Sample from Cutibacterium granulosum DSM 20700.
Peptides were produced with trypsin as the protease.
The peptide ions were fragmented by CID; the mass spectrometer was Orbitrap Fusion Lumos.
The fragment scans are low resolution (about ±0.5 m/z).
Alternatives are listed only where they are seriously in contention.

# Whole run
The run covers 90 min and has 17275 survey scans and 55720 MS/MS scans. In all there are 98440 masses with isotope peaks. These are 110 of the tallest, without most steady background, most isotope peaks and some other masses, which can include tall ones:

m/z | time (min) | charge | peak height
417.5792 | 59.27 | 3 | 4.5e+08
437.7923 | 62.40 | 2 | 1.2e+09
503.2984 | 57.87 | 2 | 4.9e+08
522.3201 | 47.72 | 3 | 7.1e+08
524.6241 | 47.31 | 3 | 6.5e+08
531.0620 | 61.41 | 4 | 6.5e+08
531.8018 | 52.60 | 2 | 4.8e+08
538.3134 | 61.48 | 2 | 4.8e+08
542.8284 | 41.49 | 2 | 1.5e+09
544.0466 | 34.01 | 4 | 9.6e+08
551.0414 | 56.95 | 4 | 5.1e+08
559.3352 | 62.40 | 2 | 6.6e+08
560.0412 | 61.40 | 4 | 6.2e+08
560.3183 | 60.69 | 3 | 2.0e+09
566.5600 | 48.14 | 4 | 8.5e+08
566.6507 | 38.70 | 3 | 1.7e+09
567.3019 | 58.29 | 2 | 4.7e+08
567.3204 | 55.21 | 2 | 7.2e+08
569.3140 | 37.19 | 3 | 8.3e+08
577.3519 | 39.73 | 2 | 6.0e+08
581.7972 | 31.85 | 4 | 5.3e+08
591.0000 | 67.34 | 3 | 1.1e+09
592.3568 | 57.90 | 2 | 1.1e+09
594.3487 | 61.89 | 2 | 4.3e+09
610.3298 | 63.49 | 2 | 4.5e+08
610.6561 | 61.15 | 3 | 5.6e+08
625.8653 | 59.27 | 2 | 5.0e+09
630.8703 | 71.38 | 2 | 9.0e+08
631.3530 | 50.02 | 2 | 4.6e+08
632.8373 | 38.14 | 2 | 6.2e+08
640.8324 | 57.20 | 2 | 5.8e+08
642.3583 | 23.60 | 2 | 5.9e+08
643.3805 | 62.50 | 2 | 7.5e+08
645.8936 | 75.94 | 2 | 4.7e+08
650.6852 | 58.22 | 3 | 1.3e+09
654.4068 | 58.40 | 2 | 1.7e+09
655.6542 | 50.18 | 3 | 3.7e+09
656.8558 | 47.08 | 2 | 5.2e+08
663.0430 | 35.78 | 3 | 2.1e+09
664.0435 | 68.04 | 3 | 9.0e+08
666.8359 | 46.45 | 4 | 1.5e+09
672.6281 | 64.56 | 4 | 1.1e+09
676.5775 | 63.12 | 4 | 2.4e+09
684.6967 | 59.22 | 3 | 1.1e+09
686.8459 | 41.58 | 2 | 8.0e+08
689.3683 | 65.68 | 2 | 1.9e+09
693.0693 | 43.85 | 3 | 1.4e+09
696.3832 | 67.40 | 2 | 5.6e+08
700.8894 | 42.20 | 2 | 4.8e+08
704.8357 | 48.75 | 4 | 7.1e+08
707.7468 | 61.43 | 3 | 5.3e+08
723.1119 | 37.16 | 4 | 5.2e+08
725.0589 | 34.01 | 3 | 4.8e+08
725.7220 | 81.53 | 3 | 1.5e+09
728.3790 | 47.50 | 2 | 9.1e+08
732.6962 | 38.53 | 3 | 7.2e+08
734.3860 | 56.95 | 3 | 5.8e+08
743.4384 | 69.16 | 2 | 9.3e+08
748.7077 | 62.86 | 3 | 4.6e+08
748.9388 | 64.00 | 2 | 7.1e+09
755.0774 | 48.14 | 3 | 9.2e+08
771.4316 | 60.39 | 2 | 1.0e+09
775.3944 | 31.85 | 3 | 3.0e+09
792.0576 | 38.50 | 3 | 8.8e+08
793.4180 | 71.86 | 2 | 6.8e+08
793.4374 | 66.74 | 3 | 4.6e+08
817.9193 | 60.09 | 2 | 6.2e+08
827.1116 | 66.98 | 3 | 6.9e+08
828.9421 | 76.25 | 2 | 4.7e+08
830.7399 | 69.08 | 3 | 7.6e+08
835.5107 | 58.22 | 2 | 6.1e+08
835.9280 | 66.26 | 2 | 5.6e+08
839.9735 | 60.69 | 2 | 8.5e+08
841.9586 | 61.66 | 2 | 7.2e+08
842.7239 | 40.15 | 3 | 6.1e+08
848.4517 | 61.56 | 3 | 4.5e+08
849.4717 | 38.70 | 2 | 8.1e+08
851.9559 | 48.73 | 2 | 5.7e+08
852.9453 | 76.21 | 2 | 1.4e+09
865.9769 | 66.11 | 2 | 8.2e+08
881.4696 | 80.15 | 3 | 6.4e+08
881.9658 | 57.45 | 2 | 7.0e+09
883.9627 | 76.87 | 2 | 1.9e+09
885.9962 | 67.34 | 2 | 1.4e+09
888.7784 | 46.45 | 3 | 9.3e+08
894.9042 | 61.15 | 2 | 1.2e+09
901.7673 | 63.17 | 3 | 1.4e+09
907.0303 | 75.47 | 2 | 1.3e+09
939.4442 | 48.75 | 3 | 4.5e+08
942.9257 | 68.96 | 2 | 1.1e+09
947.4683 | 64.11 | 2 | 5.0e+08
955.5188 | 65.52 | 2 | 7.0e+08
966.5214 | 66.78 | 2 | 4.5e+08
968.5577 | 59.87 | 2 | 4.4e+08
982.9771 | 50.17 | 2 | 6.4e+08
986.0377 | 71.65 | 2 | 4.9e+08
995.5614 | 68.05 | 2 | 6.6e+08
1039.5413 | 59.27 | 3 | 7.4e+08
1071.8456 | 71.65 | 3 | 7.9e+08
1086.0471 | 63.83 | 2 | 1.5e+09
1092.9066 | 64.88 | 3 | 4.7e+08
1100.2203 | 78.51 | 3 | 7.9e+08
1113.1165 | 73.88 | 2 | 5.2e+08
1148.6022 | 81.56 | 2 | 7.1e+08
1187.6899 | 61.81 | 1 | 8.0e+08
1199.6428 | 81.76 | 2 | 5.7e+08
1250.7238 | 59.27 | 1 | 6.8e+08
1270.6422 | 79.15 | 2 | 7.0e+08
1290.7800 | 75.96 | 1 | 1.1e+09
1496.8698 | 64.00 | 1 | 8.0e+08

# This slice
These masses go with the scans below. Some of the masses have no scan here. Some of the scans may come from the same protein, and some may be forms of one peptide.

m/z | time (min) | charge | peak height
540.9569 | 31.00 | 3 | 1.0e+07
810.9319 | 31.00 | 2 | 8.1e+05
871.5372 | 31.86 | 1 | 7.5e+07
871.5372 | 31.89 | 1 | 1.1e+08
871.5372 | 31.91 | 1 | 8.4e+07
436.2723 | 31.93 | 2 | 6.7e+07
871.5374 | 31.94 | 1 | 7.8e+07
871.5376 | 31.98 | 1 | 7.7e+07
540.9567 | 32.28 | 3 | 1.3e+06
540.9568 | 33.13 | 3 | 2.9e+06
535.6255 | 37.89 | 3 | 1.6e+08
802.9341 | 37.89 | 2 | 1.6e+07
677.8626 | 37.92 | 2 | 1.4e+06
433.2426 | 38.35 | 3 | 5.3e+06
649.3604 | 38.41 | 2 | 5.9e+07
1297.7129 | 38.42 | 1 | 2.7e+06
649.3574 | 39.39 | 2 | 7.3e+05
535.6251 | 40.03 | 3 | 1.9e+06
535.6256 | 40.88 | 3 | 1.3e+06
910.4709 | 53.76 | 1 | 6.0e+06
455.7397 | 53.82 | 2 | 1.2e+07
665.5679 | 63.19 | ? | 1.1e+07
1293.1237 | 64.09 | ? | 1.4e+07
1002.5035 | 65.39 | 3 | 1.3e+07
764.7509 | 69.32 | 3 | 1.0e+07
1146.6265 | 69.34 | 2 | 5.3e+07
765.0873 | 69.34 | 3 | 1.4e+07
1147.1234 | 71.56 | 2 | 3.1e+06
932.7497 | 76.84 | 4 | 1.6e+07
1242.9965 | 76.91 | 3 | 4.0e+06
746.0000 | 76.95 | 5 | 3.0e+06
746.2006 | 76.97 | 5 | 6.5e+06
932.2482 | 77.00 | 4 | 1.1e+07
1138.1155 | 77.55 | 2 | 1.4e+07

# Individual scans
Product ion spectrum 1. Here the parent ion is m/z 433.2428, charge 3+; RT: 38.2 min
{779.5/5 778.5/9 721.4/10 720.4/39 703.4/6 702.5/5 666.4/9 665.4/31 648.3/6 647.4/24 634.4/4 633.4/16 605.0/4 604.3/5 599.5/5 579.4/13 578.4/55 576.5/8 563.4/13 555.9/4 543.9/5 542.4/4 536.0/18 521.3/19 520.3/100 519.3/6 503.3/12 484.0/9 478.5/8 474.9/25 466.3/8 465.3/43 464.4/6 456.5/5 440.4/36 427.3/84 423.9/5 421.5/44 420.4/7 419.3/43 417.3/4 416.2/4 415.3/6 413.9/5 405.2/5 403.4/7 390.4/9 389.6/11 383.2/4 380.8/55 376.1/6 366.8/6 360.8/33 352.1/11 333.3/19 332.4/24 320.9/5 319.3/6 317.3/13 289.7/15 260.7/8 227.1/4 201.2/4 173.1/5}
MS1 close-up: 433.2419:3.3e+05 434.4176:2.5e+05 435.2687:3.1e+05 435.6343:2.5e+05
Best match: HVDLLSITSGQK
How sure: 99%
From: Large ribosomal subunit protein bL25 (rplY, U1GE44)
Assignments:
y5+ 520.3
prec-H2O+++ 427.3
b5+ 578.4
b7-H2O++ 380.8
y4+ 419.3
b4+ 465.3
y7+ 720.4
b8++ 440.4
y7++ 360.8
b6+ 665.4
b9-H2O++ 474.9
b6-H2O+ 647.4
y5+ M+1 521.3
y6+ 633.4
b5++ 289.7
y6++ 317.3
b5+ M+1 579.4
y5-NH3+ or b10-H2O++ 503.3
b3+ 352.1
b7++ 389.6
y7+ M+1 721.4
b9++ 484.0
b7+ 778.5
b6+ M+1 666.4
b11++ 576.5
y5++ 260.7
b4+ M+1 466.3
y4+ M+1 420.4
y7-NH3+ 703.4
b6-H2O+ M+1 648.3
b7+ M+1 779.5
y6+ M+1 634.4

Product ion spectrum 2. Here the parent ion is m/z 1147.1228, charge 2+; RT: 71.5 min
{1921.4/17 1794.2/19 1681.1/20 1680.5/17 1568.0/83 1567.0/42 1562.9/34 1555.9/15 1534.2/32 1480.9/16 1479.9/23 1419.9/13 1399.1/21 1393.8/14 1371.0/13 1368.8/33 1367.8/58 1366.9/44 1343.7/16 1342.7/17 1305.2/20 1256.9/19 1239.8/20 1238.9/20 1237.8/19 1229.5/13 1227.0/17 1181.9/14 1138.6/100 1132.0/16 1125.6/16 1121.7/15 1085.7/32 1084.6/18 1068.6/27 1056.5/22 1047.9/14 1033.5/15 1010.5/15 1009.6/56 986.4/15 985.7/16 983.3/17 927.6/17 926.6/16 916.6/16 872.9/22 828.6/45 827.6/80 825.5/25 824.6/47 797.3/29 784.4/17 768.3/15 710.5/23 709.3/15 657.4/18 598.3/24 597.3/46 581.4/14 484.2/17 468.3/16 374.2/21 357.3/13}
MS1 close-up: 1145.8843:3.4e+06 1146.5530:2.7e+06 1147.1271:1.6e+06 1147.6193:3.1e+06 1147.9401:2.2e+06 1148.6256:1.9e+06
Best match: QEN(deam)QLLSIEVEGQSPVLALPK
How sure: 60%
Other contenders: QENQ(deam)LLSIEVEGQSPVLALPK, probability 30%
The fragments leave the site open.
From: Large ribosomal subunit protein bL25 (rplY, U1GE44)
Assignments under the best match:
y10+ 1009.6
y8+ 824.6
b5-NH3+ 597.3
y13+ 1366.9
y15+ 1567.0
b7-NH3+ 797.3
y8+ M+1 825.5
b5-NH3+ M+1 598.3
b6-NH3+ 710.5
y14+ 1479.9
b9+ 1056.5
y12+ 1237.8
b8+ 927.6
b4-NH3+ 484.2
y15++ 784.4
y18+ 1921.4
y14+ M+1 1480.9
y10+ M+1 1010.5
y11-NH3+ 1121.7
b6-H2O+ 709.3
y3+ 357.3

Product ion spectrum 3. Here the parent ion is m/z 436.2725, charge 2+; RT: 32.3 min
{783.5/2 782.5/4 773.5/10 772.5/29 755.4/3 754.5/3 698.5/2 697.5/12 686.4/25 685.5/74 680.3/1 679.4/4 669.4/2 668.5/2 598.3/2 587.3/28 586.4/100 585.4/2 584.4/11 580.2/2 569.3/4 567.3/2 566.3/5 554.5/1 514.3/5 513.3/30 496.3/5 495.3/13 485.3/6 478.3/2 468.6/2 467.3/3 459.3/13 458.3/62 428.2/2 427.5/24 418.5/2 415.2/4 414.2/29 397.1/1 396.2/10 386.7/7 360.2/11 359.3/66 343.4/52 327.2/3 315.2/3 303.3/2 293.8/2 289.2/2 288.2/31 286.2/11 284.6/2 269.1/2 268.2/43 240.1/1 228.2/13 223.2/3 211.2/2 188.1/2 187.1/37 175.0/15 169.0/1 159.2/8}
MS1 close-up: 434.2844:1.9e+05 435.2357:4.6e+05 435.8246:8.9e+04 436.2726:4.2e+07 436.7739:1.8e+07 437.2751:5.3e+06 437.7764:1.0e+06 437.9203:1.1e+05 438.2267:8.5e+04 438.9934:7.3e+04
Best match: VSVQVALR
How sure: 99%
From: Large ribosomal subunit protein bL25 (rplY, U1GE44)
Assignments:
y5+ 586.4
y6+ 685.5
y3+ 359.3
y4+ 458.3
y6++ 343.4
b3-H2O+ 268.2
b2+ 187.1
y2+ 288.2
b5+ 513.3
y7+ 772.5
b4+ 414.2
y5+ M+1 587.3
y6+ M+1 686.4
prec-H2O++ 427.5
y1+ 175.0
y4+ M+1 459.3
b5-H2O+ 495.3
b7+ 697.5
b3+ 286.2
y3+ M+1 360.2
b6+ 584.4
b4-H2O+ 396.2
y7+ M+1 773.5
a2+ 159.2
a5+ 485.3
b5+ M+1 514.3
b6-H2O+ 566.3
y5-NH3+ 569.3
b7-H2O+ 679.4
b4+ M+1 415.2
y7-H2O+ 754.5
b7+ M+1 698.5
b6+ M+1 585.4

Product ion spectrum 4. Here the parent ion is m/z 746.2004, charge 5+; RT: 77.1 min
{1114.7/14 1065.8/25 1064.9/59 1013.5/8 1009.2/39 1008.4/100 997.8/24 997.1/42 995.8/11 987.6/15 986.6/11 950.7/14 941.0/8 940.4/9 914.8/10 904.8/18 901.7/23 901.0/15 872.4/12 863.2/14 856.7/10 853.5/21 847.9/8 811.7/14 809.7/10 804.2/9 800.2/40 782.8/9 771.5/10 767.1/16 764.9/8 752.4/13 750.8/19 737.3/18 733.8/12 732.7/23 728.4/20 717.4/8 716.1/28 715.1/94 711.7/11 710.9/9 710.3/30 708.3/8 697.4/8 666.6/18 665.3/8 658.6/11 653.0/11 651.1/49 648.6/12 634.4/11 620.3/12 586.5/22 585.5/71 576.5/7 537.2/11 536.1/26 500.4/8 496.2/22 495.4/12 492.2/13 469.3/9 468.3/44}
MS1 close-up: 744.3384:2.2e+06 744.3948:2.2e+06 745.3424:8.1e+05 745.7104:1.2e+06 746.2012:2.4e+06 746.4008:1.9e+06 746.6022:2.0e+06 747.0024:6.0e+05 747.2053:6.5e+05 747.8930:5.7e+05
Best match: SQVGIVIVSHSHELATAAVDLVAQMVSEETRPPVR picked at isotope +1
How sure: 70%
Other contenders: SQVGIVIVSHSHELATAAVDLVAQ(deam)MVSEETRPPVR, probability 15%; SQ(deam)VGIVIVSHSHELATAAVDLVAQMVSEETRPPVR, probability 5%
Deamidation and a 13C precursor both add about 1 Da.
From: phosphoenolpyruvate--glycerone phosphotransferase (L860_00820, A0A9X5LV92)
Assignments under the best match:
b20++ 1008.4
y12++ 715.1
y10++ 585.5
b21++ 1064.9
y11++ 651.1
y4+ 468.3
y14++ 800.2
b21+++ 710.3
b18++ 901.0
b19++ 950.7
y4+ M+1 469.3
b7+ 697.4
y10-H2O++ 576.5

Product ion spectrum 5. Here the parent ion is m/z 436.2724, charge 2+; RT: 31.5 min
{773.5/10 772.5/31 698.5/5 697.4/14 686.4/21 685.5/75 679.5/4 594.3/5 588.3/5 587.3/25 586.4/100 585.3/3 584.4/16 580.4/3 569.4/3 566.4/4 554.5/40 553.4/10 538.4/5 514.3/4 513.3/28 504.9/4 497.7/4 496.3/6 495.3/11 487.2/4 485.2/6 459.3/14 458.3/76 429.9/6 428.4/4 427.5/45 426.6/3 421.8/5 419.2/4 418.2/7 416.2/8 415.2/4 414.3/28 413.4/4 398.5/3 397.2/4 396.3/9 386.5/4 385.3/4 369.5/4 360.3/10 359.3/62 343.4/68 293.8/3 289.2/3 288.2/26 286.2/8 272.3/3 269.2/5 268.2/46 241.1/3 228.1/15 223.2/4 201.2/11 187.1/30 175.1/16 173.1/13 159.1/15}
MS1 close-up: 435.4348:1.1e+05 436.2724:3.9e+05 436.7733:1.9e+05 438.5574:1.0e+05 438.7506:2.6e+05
Same precursor as scan 3. The peaks in common include scan 3's y1+, y2+, y3+, y4+, y5+, y6+, y6++ and y7+.
Best match: VSVQVALR
How sure: 99%
From: Large ribosomal subunit protein bL25 (rplY, U1GE44)
Assignments:
y5+ 586.4
y4+ 458.3
y6+ 685.5
y6++ 343.4
y3+ 359.3
b3-H2O+ 268.2
prec-H2O++ 427.5
y7+ 772.5
b2+ 187.1
b4+ 414.3
b5+ 513.3
y2+ 288.2
y5+ M+1 587.3
y6+ M+1 686.4
y1+ 175.1
b6+ 584.4
a2+ 159.1
b7+ 697.4
y4+ M+1 459.3
b5-H2O+ 495.3
y3+ M+1 360.3
y7+ M+1 773.5
b4-H2O+ 396.3
b3+ 286.2
b7+ M+1 698.5
b6-H2O+ 566.4
b4+ M+1 415.2
b7-H2O+ 679.5
b5+ M+1 514.3
y5-NH3+ 569.4
b6+ M+1 585.3

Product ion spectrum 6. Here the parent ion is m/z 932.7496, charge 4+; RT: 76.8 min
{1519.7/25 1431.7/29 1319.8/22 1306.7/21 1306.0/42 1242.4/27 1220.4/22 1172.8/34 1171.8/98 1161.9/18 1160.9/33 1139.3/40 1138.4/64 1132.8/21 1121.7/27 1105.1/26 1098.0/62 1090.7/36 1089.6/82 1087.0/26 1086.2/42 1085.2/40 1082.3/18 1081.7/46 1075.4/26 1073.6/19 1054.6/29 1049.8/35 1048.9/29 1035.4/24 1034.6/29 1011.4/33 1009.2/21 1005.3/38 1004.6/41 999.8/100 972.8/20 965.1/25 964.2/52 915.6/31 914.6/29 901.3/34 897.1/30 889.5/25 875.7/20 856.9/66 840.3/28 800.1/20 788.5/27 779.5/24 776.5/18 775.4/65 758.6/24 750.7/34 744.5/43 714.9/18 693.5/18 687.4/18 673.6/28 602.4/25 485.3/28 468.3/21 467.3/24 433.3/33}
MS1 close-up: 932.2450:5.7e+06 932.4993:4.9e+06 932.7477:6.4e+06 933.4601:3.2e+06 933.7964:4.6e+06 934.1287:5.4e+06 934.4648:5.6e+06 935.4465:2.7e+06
Best match: SQVGIVIVSHSHELATAAVDLVAQMVSEETRPPVR picked at isotope +2
How sure: 45%
Other contenders: SQVGIVIVSHSHELATAAVDLVAQ(deam)MVSEETRPPVR picked at isotope +1, probability 40%
Deamidation and a 13C precursor both add about 1 Da.
From: phosphoenolpyruvate--glycerone phosphotransferase (L860_00820, A0A9X5LV92)
Assignments under the best match:
b11-H2O+ 1089.6
y32+++ 1138.4
y20++ 1085.2
b11-H2O+ M+1 1090.7
b18++ 901.3
y13++ 750.7
y19++ 1034.6
b5+ 485.3
b22-H2O++ 1105.1
b8-NH3+ or b15++ 779.5
b5-H2O+ 467.3
b26-H2O++ 1319.8
y14++ 800.1
y12++ 714.9
b13++ 687.4

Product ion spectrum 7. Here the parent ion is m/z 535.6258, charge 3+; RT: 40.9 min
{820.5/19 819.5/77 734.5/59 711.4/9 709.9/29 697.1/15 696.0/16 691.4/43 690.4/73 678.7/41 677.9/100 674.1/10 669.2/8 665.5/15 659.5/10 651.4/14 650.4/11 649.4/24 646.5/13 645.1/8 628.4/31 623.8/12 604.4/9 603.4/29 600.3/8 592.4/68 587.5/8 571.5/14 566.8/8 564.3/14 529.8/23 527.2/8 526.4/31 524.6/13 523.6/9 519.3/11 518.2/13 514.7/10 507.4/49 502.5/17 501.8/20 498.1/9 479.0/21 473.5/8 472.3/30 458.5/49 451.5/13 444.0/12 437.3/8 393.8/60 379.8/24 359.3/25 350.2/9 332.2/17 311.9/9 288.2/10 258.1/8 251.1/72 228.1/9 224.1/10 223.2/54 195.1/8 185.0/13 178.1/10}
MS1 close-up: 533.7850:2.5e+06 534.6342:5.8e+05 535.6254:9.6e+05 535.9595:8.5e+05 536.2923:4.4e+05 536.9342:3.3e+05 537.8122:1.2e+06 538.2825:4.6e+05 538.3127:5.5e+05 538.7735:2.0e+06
Best match: HIVLEGHESMLALR
How sure: 99%
From: Large ribosomal subunit protein bL25 (rplY, U1GE44)
Assignments:
y12++ 677.9
y7+ 819.5
y6+ 690.4
b2+ 251.1
b5+ 592.4
b7++ 393.8
y13++ 734.5
a2+ 223.2
y9++ 507.4
b8++ 458.5
y6+ M+1 691.4
y11++ 628.4
y4+ 472.3
y5+ 603.4
y3+ 359.3
b6+ 649.4
prec-H2O+++ 529.8
y8++ 479.0
b9++ 501.8
y7+ M+1 820.5
b3-H2O+ 332.2
b11++ 623.8
b6+ M+1 650.4
b12++ 659.5
y2+ 288.2
y5+ M+1 604.4
b3+ 350.2
y4+ M+1 473.5

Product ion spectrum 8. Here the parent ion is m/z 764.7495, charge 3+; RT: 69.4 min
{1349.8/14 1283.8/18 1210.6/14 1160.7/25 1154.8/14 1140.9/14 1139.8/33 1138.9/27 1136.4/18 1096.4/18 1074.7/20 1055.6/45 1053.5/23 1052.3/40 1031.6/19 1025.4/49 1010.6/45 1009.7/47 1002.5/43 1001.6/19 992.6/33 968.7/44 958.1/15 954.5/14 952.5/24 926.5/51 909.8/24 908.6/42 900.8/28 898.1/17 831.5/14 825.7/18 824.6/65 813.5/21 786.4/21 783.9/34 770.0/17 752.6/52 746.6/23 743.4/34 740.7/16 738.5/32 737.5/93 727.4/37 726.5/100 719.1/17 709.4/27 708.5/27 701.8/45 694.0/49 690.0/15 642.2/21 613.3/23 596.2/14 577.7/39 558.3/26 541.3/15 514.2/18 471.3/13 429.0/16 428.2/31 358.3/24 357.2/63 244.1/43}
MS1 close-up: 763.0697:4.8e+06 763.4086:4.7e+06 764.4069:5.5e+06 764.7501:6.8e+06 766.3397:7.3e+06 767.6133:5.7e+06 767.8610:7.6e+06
Best match: QENQLLSIEVEGQSPVLALPK
How sure: 90%
From: Large ribosomal subunit protein bL25 (rplY, U1GE44)
Assignments:
b6+ 726.5
y7+ 737.5
y8+ 824.6
y3+ 357.2
b8+ 926.5
b19++ 1025.4
y10+ 1009.7
b9+ 1055.6
b18++ 968.7
y2+ 244.1
b10++ 577.7
b6+ M+1 727.4
y15++ 783.9
y7+ M+1 738.5
y4+ 428.2
b6-NH3+ 709.4
b6-H2O+ 708.5
b5+ 613.3
b7+ 813.5
b11+ 1283.8
y8+ M+1 825.7
y14++ 740.7
y5+ 541.3
b10+ 1154.8
y16-H2O++ 831.5
y13-NH3+ 1349.8

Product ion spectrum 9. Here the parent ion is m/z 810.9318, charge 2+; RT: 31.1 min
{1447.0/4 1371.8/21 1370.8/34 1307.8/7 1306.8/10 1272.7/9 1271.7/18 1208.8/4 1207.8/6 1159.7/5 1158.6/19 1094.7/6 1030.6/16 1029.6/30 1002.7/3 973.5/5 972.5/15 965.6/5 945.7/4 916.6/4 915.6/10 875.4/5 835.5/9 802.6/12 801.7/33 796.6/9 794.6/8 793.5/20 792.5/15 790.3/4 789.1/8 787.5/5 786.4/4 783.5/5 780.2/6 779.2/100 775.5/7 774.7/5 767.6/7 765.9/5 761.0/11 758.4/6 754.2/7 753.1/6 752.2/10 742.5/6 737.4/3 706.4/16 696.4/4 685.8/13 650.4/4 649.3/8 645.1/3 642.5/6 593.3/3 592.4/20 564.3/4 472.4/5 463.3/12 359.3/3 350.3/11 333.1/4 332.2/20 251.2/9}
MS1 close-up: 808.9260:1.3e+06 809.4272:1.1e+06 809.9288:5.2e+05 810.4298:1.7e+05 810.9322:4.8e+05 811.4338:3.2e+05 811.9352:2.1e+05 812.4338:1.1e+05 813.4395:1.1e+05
Compared with scan 7, the neutral mass is about 15.99 Da heavier. The peaks in common include that scan's b2+, b3+, b5+, b6+, y3+ and y4+. Shifted by that mass, divided by the ion's charge: scan 7's y6+ to 706.4, y7+ to 835.5, y12++ to 685.8, y13++ to 742.5.
Best match: HIVLEGHESM(ox)LALR
How sure: 99%
From: Large ribosomal subunit protein bL25 (rplY, U1GE44)
Assignments:
y12+ 1370.8
prec-H2O++ 801.7
y9+ 1029.6
y12+ M+1 1371.8
b5+ 592.4
b3-H2O+ 332.2
y10+ 1158.6
y11+ 1271.7
y6+ 706.4
y9+ M+1 1030.6
y8+ 972.5
y12++ 685.8
b4+ 463.3
b3+ 350.3
b8+ 915.6
b2+ 251.2
y7+ 835.5
y11+ M+1 1272.7
b6+ 649.3
y13++ 742.5
a7+ 758.4
y10+ M+1 1159.7
y8+ M+1 973.5
y4+ 472.4
b6+ M+1 650.4
b8+ M+1 916.6
b7+ 786.4
a5+ 564.3
b5+ M+1 593.3
b9+ 1002.7
y3+ 359.3

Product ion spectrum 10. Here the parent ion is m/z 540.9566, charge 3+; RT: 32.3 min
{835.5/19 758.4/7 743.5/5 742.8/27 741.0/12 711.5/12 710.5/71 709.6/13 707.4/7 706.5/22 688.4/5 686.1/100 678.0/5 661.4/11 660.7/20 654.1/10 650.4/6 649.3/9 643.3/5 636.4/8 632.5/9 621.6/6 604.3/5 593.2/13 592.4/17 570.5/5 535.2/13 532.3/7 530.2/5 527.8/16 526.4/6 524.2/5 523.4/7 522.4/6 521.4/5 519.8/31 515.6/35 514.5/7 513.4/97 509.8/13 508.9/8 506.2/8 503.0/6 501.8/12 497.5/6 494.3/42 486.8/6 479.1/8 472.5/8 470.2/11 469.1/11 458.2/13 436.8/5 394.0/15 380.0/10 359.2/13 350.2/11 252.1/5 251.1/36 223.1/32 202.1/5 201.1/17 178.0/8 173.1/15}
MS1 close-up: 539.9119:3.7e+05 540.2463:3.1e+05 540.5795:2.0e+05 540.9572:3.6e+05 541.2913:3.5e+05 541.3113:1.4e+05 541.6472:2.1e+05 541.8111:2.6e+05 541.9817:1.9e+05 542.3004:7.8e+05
The same neutral mass as scan 9, at another charge. The peaks in common include scan 9's b5+, b6+, y3+, y4+, y6+, y7+, y12++ and y13++.
Best match: HIVLEGHESM(ox)LALR
How sure: 99%
From: Large ribosomal subunit protein bL25 (rplY, U1GE44)
Assignments:
y12++ 686.1
b2+ 251.1
y9++ 515.6
a2+ 223.1
y13++ 742.8
y6+ 706.5
y7+ 835.5
b5+ 592.4
b7++ 394.0
b8++ 458.2
y3+ 359.2
prec-H2O+++ 535.2
b9++ 501.8
b3+ 350.2
b6+ 649.3
y11++ 636.4
y4+ 472.5
y6+ M+1 707.4
y8++ 486.8
y6-H2O+ 688.4

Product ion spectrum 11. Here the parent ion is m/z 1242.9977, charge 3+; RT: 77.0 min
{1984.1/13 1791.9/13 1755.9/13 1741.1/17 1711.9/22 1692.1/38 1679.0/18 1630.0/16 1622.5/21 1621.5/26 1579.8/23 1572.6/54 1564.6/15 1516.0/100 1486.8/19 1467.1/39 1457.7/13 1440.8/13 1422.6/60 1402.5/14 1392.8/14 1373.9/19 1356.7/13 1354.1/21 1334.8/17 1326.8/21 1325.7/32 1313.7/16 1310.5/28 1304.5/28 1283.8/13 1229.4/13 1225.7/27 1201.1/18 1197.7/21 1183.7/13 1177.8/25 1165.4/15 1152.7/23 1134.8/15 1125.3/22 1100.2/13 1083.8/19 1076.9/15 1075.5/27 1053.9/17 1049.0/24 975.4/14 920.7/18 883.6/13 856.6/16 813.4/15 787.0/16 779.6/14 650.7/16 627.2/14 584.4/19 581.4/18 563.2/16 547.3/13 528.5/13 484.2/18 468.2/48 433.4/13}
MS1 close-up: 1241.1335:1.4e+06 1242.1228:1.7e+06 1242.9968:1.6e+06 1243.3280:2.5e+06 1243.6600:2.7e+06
Best match: SQVGIVIVSHSHELATAAVDLVAQMVSEETRPPVR picked at isotope +1
How sure: 60%
Other contenders: SQVGIVIVSHSHELATAAVDLVAQ(deam)MVSEETRPPVR, probability 20%
Deamidation and a 13C precursor both add about 1 Da.
From: phosphoenolpyruvate--glycerone phosphotransferase (L860_00820, A0A9X5LV92), if the peptide is right
Assignments under the best match:
y26++ 1422.6
y4+ 468.2
y24++ 1310.5
y10-NH3+ 1152.7
y15+ 1711.9
y25++ 1354.1
b13+ 1373.9
b6+ 584.4
b14+ 1486.8
y15++ or b17-H2O++ 856.6
b31++ 1630.0
b15++ or b8-NH3+ 779.6
y33++ 1755.9
y11-NH3+ 1283.8
b13-NH3+ 1356.7
b9+ 883.6

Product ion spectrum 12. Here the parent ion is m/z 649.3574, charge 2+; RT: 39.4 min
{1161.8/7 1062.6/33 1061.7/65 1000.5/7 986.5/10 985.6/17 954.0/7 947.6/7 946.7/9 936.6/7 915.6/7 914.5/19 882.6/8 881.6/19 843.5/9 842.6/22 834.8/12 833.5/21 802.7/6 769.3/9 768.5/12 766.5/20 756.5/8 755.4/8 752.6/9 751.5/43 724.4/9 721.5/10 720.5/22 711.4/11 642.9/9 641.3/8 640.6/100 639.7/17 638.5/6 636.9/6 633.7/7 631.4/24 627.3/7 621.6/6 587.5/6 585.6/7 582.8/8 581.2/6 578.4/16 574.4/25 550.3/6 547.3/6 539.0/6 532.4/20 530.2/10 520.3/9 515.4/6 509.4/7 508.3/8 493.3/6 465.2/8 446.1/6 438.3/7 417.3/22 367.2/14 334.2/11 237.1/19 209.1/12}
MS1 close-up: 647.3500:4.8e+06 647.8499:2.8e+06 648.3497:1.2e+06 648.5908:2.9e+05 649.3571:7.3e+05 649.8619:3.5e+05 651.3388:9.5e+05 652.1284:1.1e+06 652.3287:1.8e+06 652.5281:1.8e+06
Same neutral mass as scan 1, in a different charge state. Shared peaks include that scan's b4+, b5+, y5+ and y7+.
Best match: HVDLLSITSGQK
How sure: 99%
From: Large ribosomal subunit protein bL25 (rplY, U1GE44)
Assignments:
prec-H2O++ 640.6
y10+ 1061.7
y10+ M+1 1062.6
y7+ 720.5
y8++ 417.3
y8+ 833.5
b2+ 237.1
b5+ 578.4
a2+ 209.1
b3-H2O+ 334.2
y7+ M+1 721.5
y5+ 520.3
y9+ 946.7
b4+ 465.2
a5+ 550.3

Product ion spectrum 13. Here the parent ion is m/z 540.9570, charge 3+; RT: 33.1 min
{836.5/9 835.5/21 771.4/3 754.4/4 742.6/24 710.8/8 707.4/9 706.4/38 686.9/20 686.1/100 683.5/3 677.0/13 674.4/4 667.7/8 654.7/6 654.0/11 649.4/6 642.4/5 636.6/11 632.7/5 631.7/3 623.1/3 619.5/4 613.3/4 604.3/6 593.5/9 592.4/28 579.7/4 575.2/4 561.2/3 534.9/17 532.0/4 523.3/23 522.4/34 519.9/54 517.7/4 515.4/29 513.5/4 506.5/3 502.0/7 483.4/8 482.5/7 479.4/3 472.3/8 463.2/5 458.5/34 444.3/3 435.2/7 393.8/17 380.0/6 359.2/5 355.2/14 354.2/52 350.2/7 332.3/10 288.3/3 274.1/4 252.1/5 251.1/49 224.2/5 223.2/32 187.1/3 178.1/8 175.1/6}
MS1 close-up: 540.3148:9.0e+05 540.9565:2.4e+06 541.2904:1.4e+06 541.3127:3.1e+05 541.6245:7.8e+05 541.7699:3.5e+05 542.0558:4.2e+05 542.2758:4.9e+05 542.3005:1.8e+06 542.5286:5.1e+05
The same neutral mass as scan 9, at another charge, but 2 min later. The peaks in common include that scan's b5+, b6+, y3+, y4+, y6+, y7+, y12++ and y13++.
Best match: HIVLEGHESM(ox)LALR
How sure: 99%
From: Large ribosomal subunit protein bL25 (rplY, U1GE44)
Assignments:
y12++ 686.1
b2+ 251.1
y6+ 706.4
b8++ 458.5
a2+ 223.2
y9++ 515.4
b5+ 592.4
y13++ 742.6
y7+ 835.5
b7++ 393.8
y12-H2O++ 677.0
y11++ 636.6
b3-H2O+ 332.3
y7+ M+1 836.5
b5+ M+1 593.5
y6+ M+1 707.4
b12++ 667.7
y4+ 472.3
b3+ 350.2
b6+ 649.4
y1+ 175.1
y3+ 359.2
y5+ 619.5
y2+ 288.3

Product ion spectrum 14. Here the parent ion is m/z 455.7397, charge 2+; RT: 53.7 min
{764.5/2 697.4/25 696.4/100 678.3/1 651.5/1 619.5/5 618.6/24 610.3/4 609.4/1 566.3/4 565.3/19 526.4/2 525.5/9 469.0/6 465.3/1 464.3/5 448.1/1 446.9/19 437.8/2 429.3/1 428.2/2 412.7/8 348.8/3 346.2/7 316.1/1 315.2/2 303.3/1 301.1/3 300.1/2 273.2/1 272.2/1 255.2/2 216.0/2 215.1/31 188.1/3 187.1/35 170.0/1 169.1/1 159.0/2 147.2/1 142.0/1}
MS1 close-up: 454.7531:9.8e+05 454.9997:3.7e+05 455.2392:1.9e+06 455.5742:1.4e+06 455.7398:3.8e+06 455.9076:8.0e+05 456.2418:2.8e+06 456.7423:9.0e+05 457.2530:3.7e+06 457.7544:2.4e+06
Best match: DVMTGFLK
How sure: 99%
From: Large ribosomal subunit protein bL25 (rplY, U1GE44)
Assignments:
y6+ 696.4
a2+ 187.1
b2+ 215.1
y6+ M+1 697.4
y5+ 565.3
prec-H2O++ 446.9
b3+ 346.2
y4+ 464.3
y5+ M+1 566.3
y6++ 348.8
b7+ 764.5
y1+ 147.2
y4+ M+1 465.3

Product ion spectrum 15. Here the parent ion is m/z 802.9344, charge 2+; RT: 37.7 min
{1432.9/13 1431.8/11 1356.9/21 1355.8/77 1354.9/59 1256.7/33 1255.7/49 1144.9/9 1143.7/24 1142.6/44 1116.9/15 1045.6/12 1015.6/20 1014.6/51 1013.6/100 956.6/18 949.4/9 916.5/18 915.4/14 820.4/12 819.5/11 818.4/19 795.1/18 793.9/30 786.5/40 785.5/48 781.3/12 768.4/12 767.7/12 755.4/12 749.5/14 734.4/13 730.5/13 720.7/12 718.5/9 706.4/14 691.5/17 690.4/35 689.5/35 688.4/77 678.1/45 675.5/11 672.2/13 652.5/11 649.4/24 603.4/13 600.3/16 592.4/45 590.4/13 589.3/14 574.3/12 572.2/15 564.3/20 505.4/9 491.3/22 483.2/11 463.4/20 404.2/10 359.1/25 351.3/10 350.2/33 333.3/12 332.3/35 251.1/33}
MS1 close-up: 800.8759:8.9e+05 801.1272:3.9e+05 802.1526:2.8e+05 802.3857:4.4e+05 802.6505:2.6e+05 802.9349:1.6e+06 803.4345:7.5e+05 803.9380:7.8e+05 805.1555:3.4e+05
Same neutral mass as scan 7, in a different charge state, but 3 min earlier. The peaks in common include scan 7's b5+, b6+, y3+, y5+, y6+, y7+, y12++ and y13++.
Best match: HIVLEGHESMLALR
How sure: 99%
From: Large ribosomal subunit protein bL25 (rplY, U1GE44)
Assignments:
y9+ 1013.6
y12+ 1354.9
y9+ M+1 1014.6
y11+ 1255.7
y12++ 678.1
b5+ 592.4
y10+ 1142.6
b3-H2O+ 332.3
y6+ 690.4
b2+ 251.1
b3+ 350.2
y11+ M+1 1256.7
prec-H2O++ 793.9
y3+ 359.1
b6+ 649.4
y10+ M+1 1143.7
a5+ 564.3
b4+ 463.4
y8+ 956.6
y6+ M+1 691.5
b8+ 915.4
y5+ 603.4
y13++ 734.4
b5-H2O+ 574.3
b7-H2O+ 768.4
y7+ 819.5
b3+ M+1 351.3

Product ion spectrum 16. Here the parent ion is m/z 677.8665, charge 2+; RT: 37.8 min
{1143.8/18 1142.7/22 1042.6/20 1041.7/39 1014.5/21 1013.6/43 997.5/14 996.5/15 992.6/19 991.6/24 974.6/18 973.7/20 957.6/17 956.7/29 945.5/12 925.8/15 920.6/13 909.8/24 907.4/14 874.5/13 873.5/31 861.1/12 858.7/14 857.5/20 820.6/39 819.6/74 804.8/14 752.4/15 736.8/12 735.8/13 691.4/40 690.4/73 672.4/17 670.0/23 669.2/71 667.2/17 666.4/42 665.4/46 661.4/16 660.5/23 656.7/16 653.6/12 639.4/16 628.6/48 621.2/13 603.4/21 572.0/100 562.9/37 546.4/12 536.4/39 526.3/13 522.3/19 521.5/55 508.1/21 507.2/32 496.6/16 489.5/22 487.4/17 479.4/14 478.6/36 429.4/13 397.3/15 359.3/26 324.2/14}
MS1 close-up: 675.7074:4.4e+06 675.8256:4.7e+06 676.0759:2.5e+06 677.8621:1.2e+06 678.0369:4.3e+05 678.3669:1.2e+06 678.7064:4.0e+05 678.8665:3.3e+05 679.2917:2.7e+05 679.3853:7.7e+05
Relative to scan 15, this peptide measures about 250.14 Da lighter. The two peak together, so the shorter may have broken off the longer in the ion source. The peaks in common include scan 15's y3+, y5+, y6+, y7+, y8+, y9+ and y10+. Moved by the same mass: scan 15's b8+ to 665.4 (b6+ here).
Best match: VLEGHESMLALR
How sure: 99%
From: Large ribosomal subunit protein bL25 (rplY, U1GE44)
Assignments:
y10++ 572.0
y7+ 819.6
y6+ 690.4
prec-H2O++ 669.2
y11++ 628.6
b6+ 665.4
y9+ 1013.6
y6+ M+1 691.4
b5+ 536.4
y7+ M+1 820.6
y9++ 507.2
y8+ 956.7
y3+ 359.3
y10+ 1142.7
y9+ M+1 1014.5
y5+ 603.4
y10+ M+1 1143.8
y8+ M+1 957.6
y6-H2O+ 672.4
b9+ 996.5
b7+ 752.4

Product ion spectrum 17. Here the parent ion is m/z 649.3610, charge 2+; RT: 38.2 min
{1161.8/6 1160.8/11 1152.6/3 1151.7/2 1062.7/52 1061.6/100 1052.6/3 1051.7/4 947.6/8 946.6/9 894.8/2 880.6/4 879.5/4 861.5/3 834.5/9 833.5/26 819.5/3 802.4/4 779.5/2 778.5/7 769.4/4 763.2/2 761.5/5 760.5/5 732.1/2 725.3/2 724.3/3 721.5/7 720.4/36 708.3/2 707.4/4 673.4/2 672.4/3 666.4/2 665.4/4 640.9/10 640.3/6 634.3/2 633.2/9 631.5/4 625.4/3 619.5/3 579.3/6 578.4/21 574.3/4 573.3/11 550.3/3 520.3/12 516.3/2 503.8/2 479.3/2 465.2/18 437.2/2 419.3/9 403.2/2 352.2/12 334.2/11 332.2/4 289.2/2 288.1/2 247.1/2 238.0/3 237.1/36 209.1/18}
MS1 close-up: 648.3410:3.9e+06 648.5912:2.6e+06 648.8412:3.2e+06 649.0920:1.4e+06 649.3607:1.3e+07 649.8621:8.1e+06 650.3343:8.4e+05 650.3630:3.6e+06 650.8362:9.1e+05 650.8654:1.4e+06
Same neutral mass as scan 1, at another charge and at about the same time. The peaks in common include scan 1's b3+, b4+, b5+, b6+, b7+, y4+, y5+ and y7+.
Best match: HVDLLSITSGQK
How sure: 99%
From: Large ribosomal subunit protein bL25 (rplY, U1GE44)
Assignments:
y10+ 1061.6
y10+ M+1 1062.7
b2+ 237.1
y7+ 720.4
y8+ 833.5
b5+ 578.4
a2+ 209.1
b4+ 465.2
y5+ 520.3
b3+ 352.2
y11+ 1160.8
b3-H2O+ 334.2
y9+ 946.6
y8+ M+1 834.5
y4+ 419.3
b7+ 778.5
y7+ M+1 721.5
y11+ M+1 1161.8
b5+ M+1 579.3
b7-H2O+ 760.5
y3+ 332.2
b6+ 665.4
b8+ 879.5
a5+ 550.3
b8-H2O+ 861.5
b11+ 1151.7
b6+ M+1 666.4
b7+ M+1 779.5

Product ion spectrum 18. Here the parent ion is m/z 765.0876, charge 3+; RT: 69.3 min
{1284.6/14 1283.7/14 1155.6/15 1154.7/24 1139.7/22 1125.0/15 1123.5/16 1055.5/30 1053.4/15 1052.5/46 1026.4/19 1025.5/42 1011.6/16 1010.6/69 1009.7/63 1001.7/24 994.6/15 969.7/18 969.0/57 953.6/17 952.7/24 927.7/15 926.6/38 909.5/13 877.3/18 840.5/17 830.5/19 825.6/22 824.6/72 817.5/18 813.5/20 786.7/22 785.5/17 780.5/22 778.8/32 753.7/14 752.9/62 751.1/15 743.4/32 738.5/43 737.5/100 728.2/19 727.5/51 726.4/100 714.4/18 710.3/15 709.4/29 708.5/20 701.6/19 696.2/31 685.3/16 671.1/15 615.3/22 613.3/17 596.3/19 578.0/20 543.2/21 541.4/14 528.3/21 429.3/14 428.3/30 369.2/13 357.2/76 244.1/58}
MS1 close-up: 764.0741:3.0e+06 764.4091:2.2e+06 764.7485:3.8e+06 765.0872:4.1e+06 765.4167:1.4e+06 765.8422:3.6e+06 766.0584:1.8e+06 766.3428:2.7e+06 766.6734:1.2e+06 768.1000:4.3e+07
Best match: QENQLLSIEVEGQ(deam)SPVLALPK
How sure: 45%
Other contenders: QENQLLSIEVEGQSPVLALPK picked at isotope +1, probability 45%
Deamidation and a 13C precursor both add about 1 Da.
From: Large ribosomal subunit protein bL25 (rplY, U1GE44)
Assignments under the best match:
b6+ 726.4
y7+ 737.5
y3+ 357.2
y8+ 824.6
y10+ 1010.6
y2+ 244.1
b18++ 969.0
b6+ M+1 727.5
y7+ M+1 738.5
b19++ 1025.5
b8+ 926.6
b14++ 778.8
y4+ 428.3
b9+ 1055.5
b6-NH3+ 709.4
y18-H2O++ 952.7
b10+ 1154.7
y8+ M+1 825.6
y11+ 1139.7
b7+ 813.5
b10++ 578.0
b5-NH3+ 596.3
y9+ 953.6
b5+ 613.3
a7+ 785.5
y10+ M+1 1011.6
b6-NH3+ M+1 710.3
b8+ M+1 927.7
b12++ 671.1
b10+ M+1 1155.6
y5+ 541.4
b11+ 1283.7
b11+ M+1 1284.6
b8-NH3+ 909.5

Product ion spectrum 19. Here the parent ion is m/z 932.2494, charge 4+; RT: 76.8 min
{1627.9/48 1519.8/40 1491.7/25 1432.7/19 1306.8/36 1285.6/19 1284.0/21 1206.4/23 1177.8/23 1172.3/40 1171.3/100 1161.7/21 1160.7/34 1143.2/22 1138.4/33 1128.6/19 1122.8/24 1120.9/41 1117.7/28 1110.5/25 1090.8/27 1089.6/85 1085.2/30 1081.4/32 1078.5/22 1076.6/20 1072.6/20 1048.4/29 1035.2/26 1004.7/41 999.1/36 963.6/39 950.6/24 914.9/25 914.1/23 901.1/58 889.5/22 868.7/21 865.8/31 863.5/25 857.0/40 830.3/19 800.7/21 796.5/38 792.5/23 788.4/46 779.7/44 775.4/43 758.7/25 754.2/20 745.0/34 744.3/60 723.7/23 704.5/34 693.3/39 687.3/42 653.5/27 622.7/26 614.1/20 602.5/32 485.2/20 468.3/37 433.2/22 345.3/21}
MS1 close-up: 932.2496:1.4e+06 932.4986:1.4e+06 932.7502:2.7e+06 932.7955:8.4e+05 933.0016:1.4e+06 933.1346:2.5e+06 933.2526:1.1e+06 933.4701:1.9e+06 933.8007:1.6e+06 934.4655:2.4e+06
Best match: SQVGIVIVSHSHELATAAVDLVAQMVSEETRPPVR
How sure: 90%
From: phosphoenolpyruvate--glycerone phosphotransferase (L860_00820, A0A9X5LV92)
Assignments:
y33+++ 1171.3
b11-H2O+ 1089.6
b14++ 744.3
b18++ 901.1
b15++ 779.7
b13++ 687.3
y21++ 1120.9
y17++ 963.6
b8+ 796.5
y4+ 468.3
y18++ 999.1
y30+++ 1081.4
b17++ 865.8
y20++ 1085.2
y29+++ 1048.4
b11-H2O+ M+1 1090.8
b12++ 622.7
b19++ 950.6
y20+++ 723.7
y16++ 914.1
b5+ 485.2
b16++ 830.3

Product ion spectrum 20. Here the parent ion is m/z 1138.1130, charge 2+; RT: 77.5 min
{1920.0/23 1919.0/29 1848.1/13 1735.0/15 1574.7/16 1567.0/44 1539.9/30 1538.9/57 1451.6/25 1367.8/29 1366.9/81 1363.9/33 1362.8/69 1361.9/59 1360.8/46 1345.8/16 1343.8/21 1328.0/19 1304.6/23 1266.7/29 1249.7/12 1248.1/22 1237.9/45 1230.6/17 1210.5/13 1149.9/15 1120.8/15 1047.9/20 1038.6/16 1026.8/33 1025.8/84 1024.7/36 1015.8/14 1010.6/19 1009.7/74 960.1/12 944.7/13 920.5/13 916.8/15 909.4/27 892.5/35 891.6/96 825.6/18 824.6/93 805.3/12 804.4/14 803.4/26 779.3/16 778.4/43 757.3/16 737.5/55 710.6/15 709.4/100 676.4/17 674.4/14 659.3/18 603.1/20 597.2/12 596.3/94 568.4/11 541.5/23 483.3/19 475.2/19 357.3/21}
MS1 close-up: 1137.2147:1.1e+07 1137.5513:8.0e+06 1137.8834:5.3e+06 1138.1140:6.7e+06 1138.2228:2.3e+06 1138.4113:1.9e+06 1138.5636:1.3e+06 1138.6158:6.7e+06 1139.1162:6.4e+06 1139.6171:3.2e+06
Compared with scan 8, the neutral mass is about 17.02 Da lighter. Recurring here: scan 8's y3+, y5+, y7+, y8+ and y10+. Moved by the same mass: scan 8's b5+ to 596.3, b6+ to 709.4, b8+ to 909.4, b9+ to 1038.6, b11+ to 1266.7.
Best match: (pyro)-QENQLLSIEVEGQSPVLALPK
How sure: 99%
From: Large ribosomal subunit protein bL25 (rplY, U1GE44)
Assignments:
b6+ 709.4
b8-H2O+ 891.6
b5+ 596.3
y8+ 824.6
y13+ 1366.9
y10+ 1009.7
b14+ 1538.9
y7+ 737.5
y12+ 1237.9
y15+ 1567.0
b7-H2O+ 778.4
b8-H2O+ M+1 892.5
b14+ M+1 1539.9
b18+ 1919.0
y13+ M+1 1367.8
b11+ 1266.7
b8+ 909.4
b13+ 1451.6
y5+ 541.5
b18+ M+1 1920.0
y3+ 357.3
b4+ 483.3
y10+ M+1 1010.6
y8+ M+1 825.6
b9+ 1038.6
b7-H2O+ M+1 779.3
b6+ M+1 710.6
b16+ 1735.0
b17+ 1848.1
b5+ M+1 597.2
b11-NH3+ 1249.7
a5+ 568.4

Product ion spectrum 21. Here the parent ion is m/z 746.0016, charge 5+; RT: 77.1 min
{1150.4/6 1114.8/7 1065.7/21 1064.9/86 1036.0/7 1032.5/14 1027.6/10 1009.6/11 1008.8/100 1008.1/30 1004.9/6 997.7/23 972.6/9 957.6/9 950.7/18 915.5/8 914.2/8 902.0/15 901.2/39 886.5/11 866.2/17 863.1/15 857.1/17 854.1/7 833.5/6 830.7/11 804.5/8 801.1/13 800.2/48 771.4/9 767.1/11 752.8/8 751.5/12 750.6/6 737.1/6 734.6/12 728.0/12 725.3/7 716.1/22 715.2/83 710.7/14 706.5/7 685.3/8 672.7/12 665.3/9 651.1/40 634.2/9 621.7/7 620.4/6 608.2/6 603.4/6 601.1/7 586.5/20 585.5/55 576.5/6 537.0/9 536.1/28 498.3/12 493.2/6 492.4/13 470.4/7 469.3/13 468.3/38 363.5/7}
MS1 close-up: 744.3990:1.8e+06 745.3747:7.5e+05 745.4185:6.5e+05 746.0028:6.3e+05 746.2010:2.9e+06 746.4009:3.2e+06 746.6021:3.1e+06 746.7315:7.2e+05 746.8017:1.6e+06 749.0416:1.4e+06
Same neutral mass as scan 19, at another charge and at about the same time. Shared peaks include that scan's b18++, b19++, y4+ and y16++.
Best match: SQVGIVIVSHSHELATAAVDLVAQMVSEETRPPVR
How sure: 90%
From: phosphoenolpyruvate--glycerone phosphotransferase (L860_00820, A0A9X5LV92)
Assignments:
b21++ 1064.9
y12++ 715.2
y10++ 585.5
y14++ 800.2
y11++ 651.1
b18++ 901.2
y4+ 468.3
b20++ 1008.1
b19++ 950.7
y8++ 492.4
y4+ M+1 469.3
b20+++ 672.7
b23+++ 767.1
b19+++ 634.2
y16++ 914.2
y6+ 725.3
y6++ 363.5
y13++ 750.6

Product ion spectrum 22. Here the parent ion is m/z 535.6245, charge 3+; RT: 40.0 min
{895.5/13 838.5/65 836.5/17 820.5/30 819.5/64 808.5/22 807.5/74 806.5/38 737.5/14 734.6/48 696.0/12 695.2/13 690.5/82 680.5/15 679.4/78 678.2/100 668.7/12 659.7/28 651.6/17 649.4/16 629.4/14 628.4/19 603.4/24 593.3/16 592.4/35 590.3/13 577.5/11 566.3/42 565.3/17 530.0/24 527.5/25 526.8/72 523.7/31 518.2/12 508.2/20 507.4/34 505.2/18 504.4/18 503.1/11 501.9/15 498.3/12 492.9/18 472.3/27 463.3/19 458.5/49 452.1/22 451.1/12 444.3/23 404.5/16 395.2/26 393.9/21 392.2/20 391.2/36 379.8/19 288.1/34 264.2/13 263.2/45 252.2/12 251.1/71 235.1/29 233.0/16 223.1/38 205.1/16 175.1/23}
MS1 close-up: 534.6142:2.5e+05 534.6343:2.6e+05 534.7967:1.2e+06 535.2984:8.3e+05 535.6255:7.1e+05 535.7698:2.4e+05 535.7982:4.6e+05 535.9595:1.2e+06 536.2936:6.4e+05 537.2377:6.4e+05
The same neutral mass as scan 15, in a different charge state, but 2 min later. Recurring here: that scan's b4+, b5+, b6+, y5+, y6+, y7+, y12++ and y13++.
Best match: HIVLEGHESMLALR
How sure: 99%
From: Large ribosomal subunit protein bL25 (rplY, U1GE44)
Assignments:
y12++ 678.2
y6+ 690.5
b2+ 251.1
y7+ 819.5
b8++ 458.5
y13++ 734.6
b7+++ 263.2
a2+ 223.1
b5+ 592.4
y9++ 507.4
y2+ 288.1
y7+ M+1 820.5
b12++ 659.7
y4+ 472.3
y5+ 603.4
prec-H2O+++ 530.0
y1+ 175.1
b7++ 393.9
y11++ 628.4
b4+ 463.3
b9-H2O++ 492.9
b5+ M+1 593.3
b6+ 649.4
b9++ 501.9

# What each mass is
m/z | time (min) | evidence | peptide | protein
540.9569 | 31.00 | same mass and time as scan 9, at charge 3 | HIVLEGHESM(ox)LALR | rplY
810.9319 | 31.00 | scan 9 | HIVLEGHESM(ox)LALR | rplY
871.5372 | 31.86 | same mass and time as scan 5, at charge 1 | VSVQVALR | rplY
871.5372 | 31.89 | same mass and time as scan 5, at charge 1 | VSVQVALR | rplY
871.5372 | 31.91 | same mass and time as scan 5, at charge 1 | VSVQVALR | rplY
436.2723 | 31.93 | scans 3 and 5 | VSVQVALR | rplY
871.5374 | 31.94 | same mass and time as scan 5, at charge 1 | VSVQVALR | rplY
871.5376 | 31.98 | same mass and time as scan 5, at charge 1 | VSVQVALR | rplY
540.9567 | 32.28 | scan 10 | HIVLEGHESM(ox)LALR | rplY
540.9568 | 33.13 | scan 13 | HIVLEGHESM(ox)LALR | rplY
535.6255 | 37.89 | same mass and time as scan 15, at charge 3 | HIVLEGHESMLALR | rplY
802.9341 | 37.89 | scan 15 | HIVLEGHESMLALR | rplY
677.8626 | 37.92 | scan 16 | VLEGHESMLALR | rplY
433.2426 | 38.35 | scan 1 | HVDLLSITSGQK | rplY
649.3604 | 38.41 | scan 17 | HVDLLSITSGQK | rplY
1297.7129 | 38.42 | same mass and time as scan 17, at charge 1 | HVDLLSITSGQK | rplY
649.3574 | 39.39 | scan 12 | HVDLLSITSGQK | rplY
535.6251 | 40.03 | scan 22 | HIVLEGHESMLALR | rplY
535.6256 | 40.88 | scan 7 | HIVLEGHESMLALR | rplY
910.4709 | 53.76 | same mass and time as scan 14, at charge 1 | DVMTGFLK | rplY
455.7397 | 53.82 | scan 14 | DVMTGFLK | rplY
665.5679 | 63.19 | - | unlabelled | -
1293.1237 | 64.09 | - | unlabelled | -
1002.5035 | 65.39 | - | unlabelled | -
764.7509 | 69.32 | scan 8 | QENQLLSIEVEGQSPVLALPK | rplY
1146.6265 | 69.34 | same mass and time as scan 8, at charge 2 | QENQLLSIEVEGQSPVLALPK | rplY
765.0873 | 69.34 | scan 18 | QENQLLSIEVEGQ(deam)SPVLALPK (uncertain) | rplY
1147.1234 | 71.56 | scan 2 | QEN(deam)QLLSIEVEGQSPVLALPK (site uncertain) | rplY
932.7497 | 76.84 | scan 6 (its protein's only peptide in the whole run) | SQVGIVIVSHSHELATAAVDLVAQMVSEETRPPVR picked at isotope +2 (uncertain) | phosphoenolpyruvate--glycerone phosphotransferase (A0A9X5LV92) (rests on one peptide)
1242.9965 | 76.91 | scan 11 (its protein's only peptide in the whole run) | SQVGIVIVSHSHELATAAVDLVAQMVSEETRPPVR picked at isotope +1 (uncertain) | phosphoenolpyruvate--glycerone phosphotransferase (A0A9X5LV92), if the peptide is right (rests on one peptide)
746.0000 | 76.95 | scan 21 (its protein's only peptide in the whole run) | SQVGIVIVSHSHELATAAVDLVAQMVSEETRPPVR | phosphoenolpyruvate--glycerone phosphotransferase (A0A9X5LV92) (rests on one peptide)
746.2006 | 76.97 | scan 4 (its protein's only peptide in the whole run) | SQVGIVIVSHSHELATAAVDLVAQMVSEETRPPVR picked at isotope +1 (uncertain) | phosphoenolpyruvate--glycerone phosphotransferase (A0A9X5LV92) (rests on one peptide)
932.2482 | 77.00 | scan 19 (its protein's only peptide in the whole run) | SQVGIVIVSHSHELATAAVDLVAQMVSEETRPPVR | phosphoenolpyruvate--glycerone phosphotransferase (A0A9X5LV92) (rests on one peptide)
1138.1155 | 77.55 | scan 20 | (pyro)-QENQLLSIEVEGQSPVLALPK | rplY

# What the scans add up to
- Scans 1, 2, 3, 5, 7, 8, 9, 10, 12, 13, 14, 15, 16, 17, 18, 20 and 22: 6 peptides of Large ribosomal subunit protein bL25 (rplY, U1GE44). These scans cover residues 44-78 and 83-110 of its 203 residues.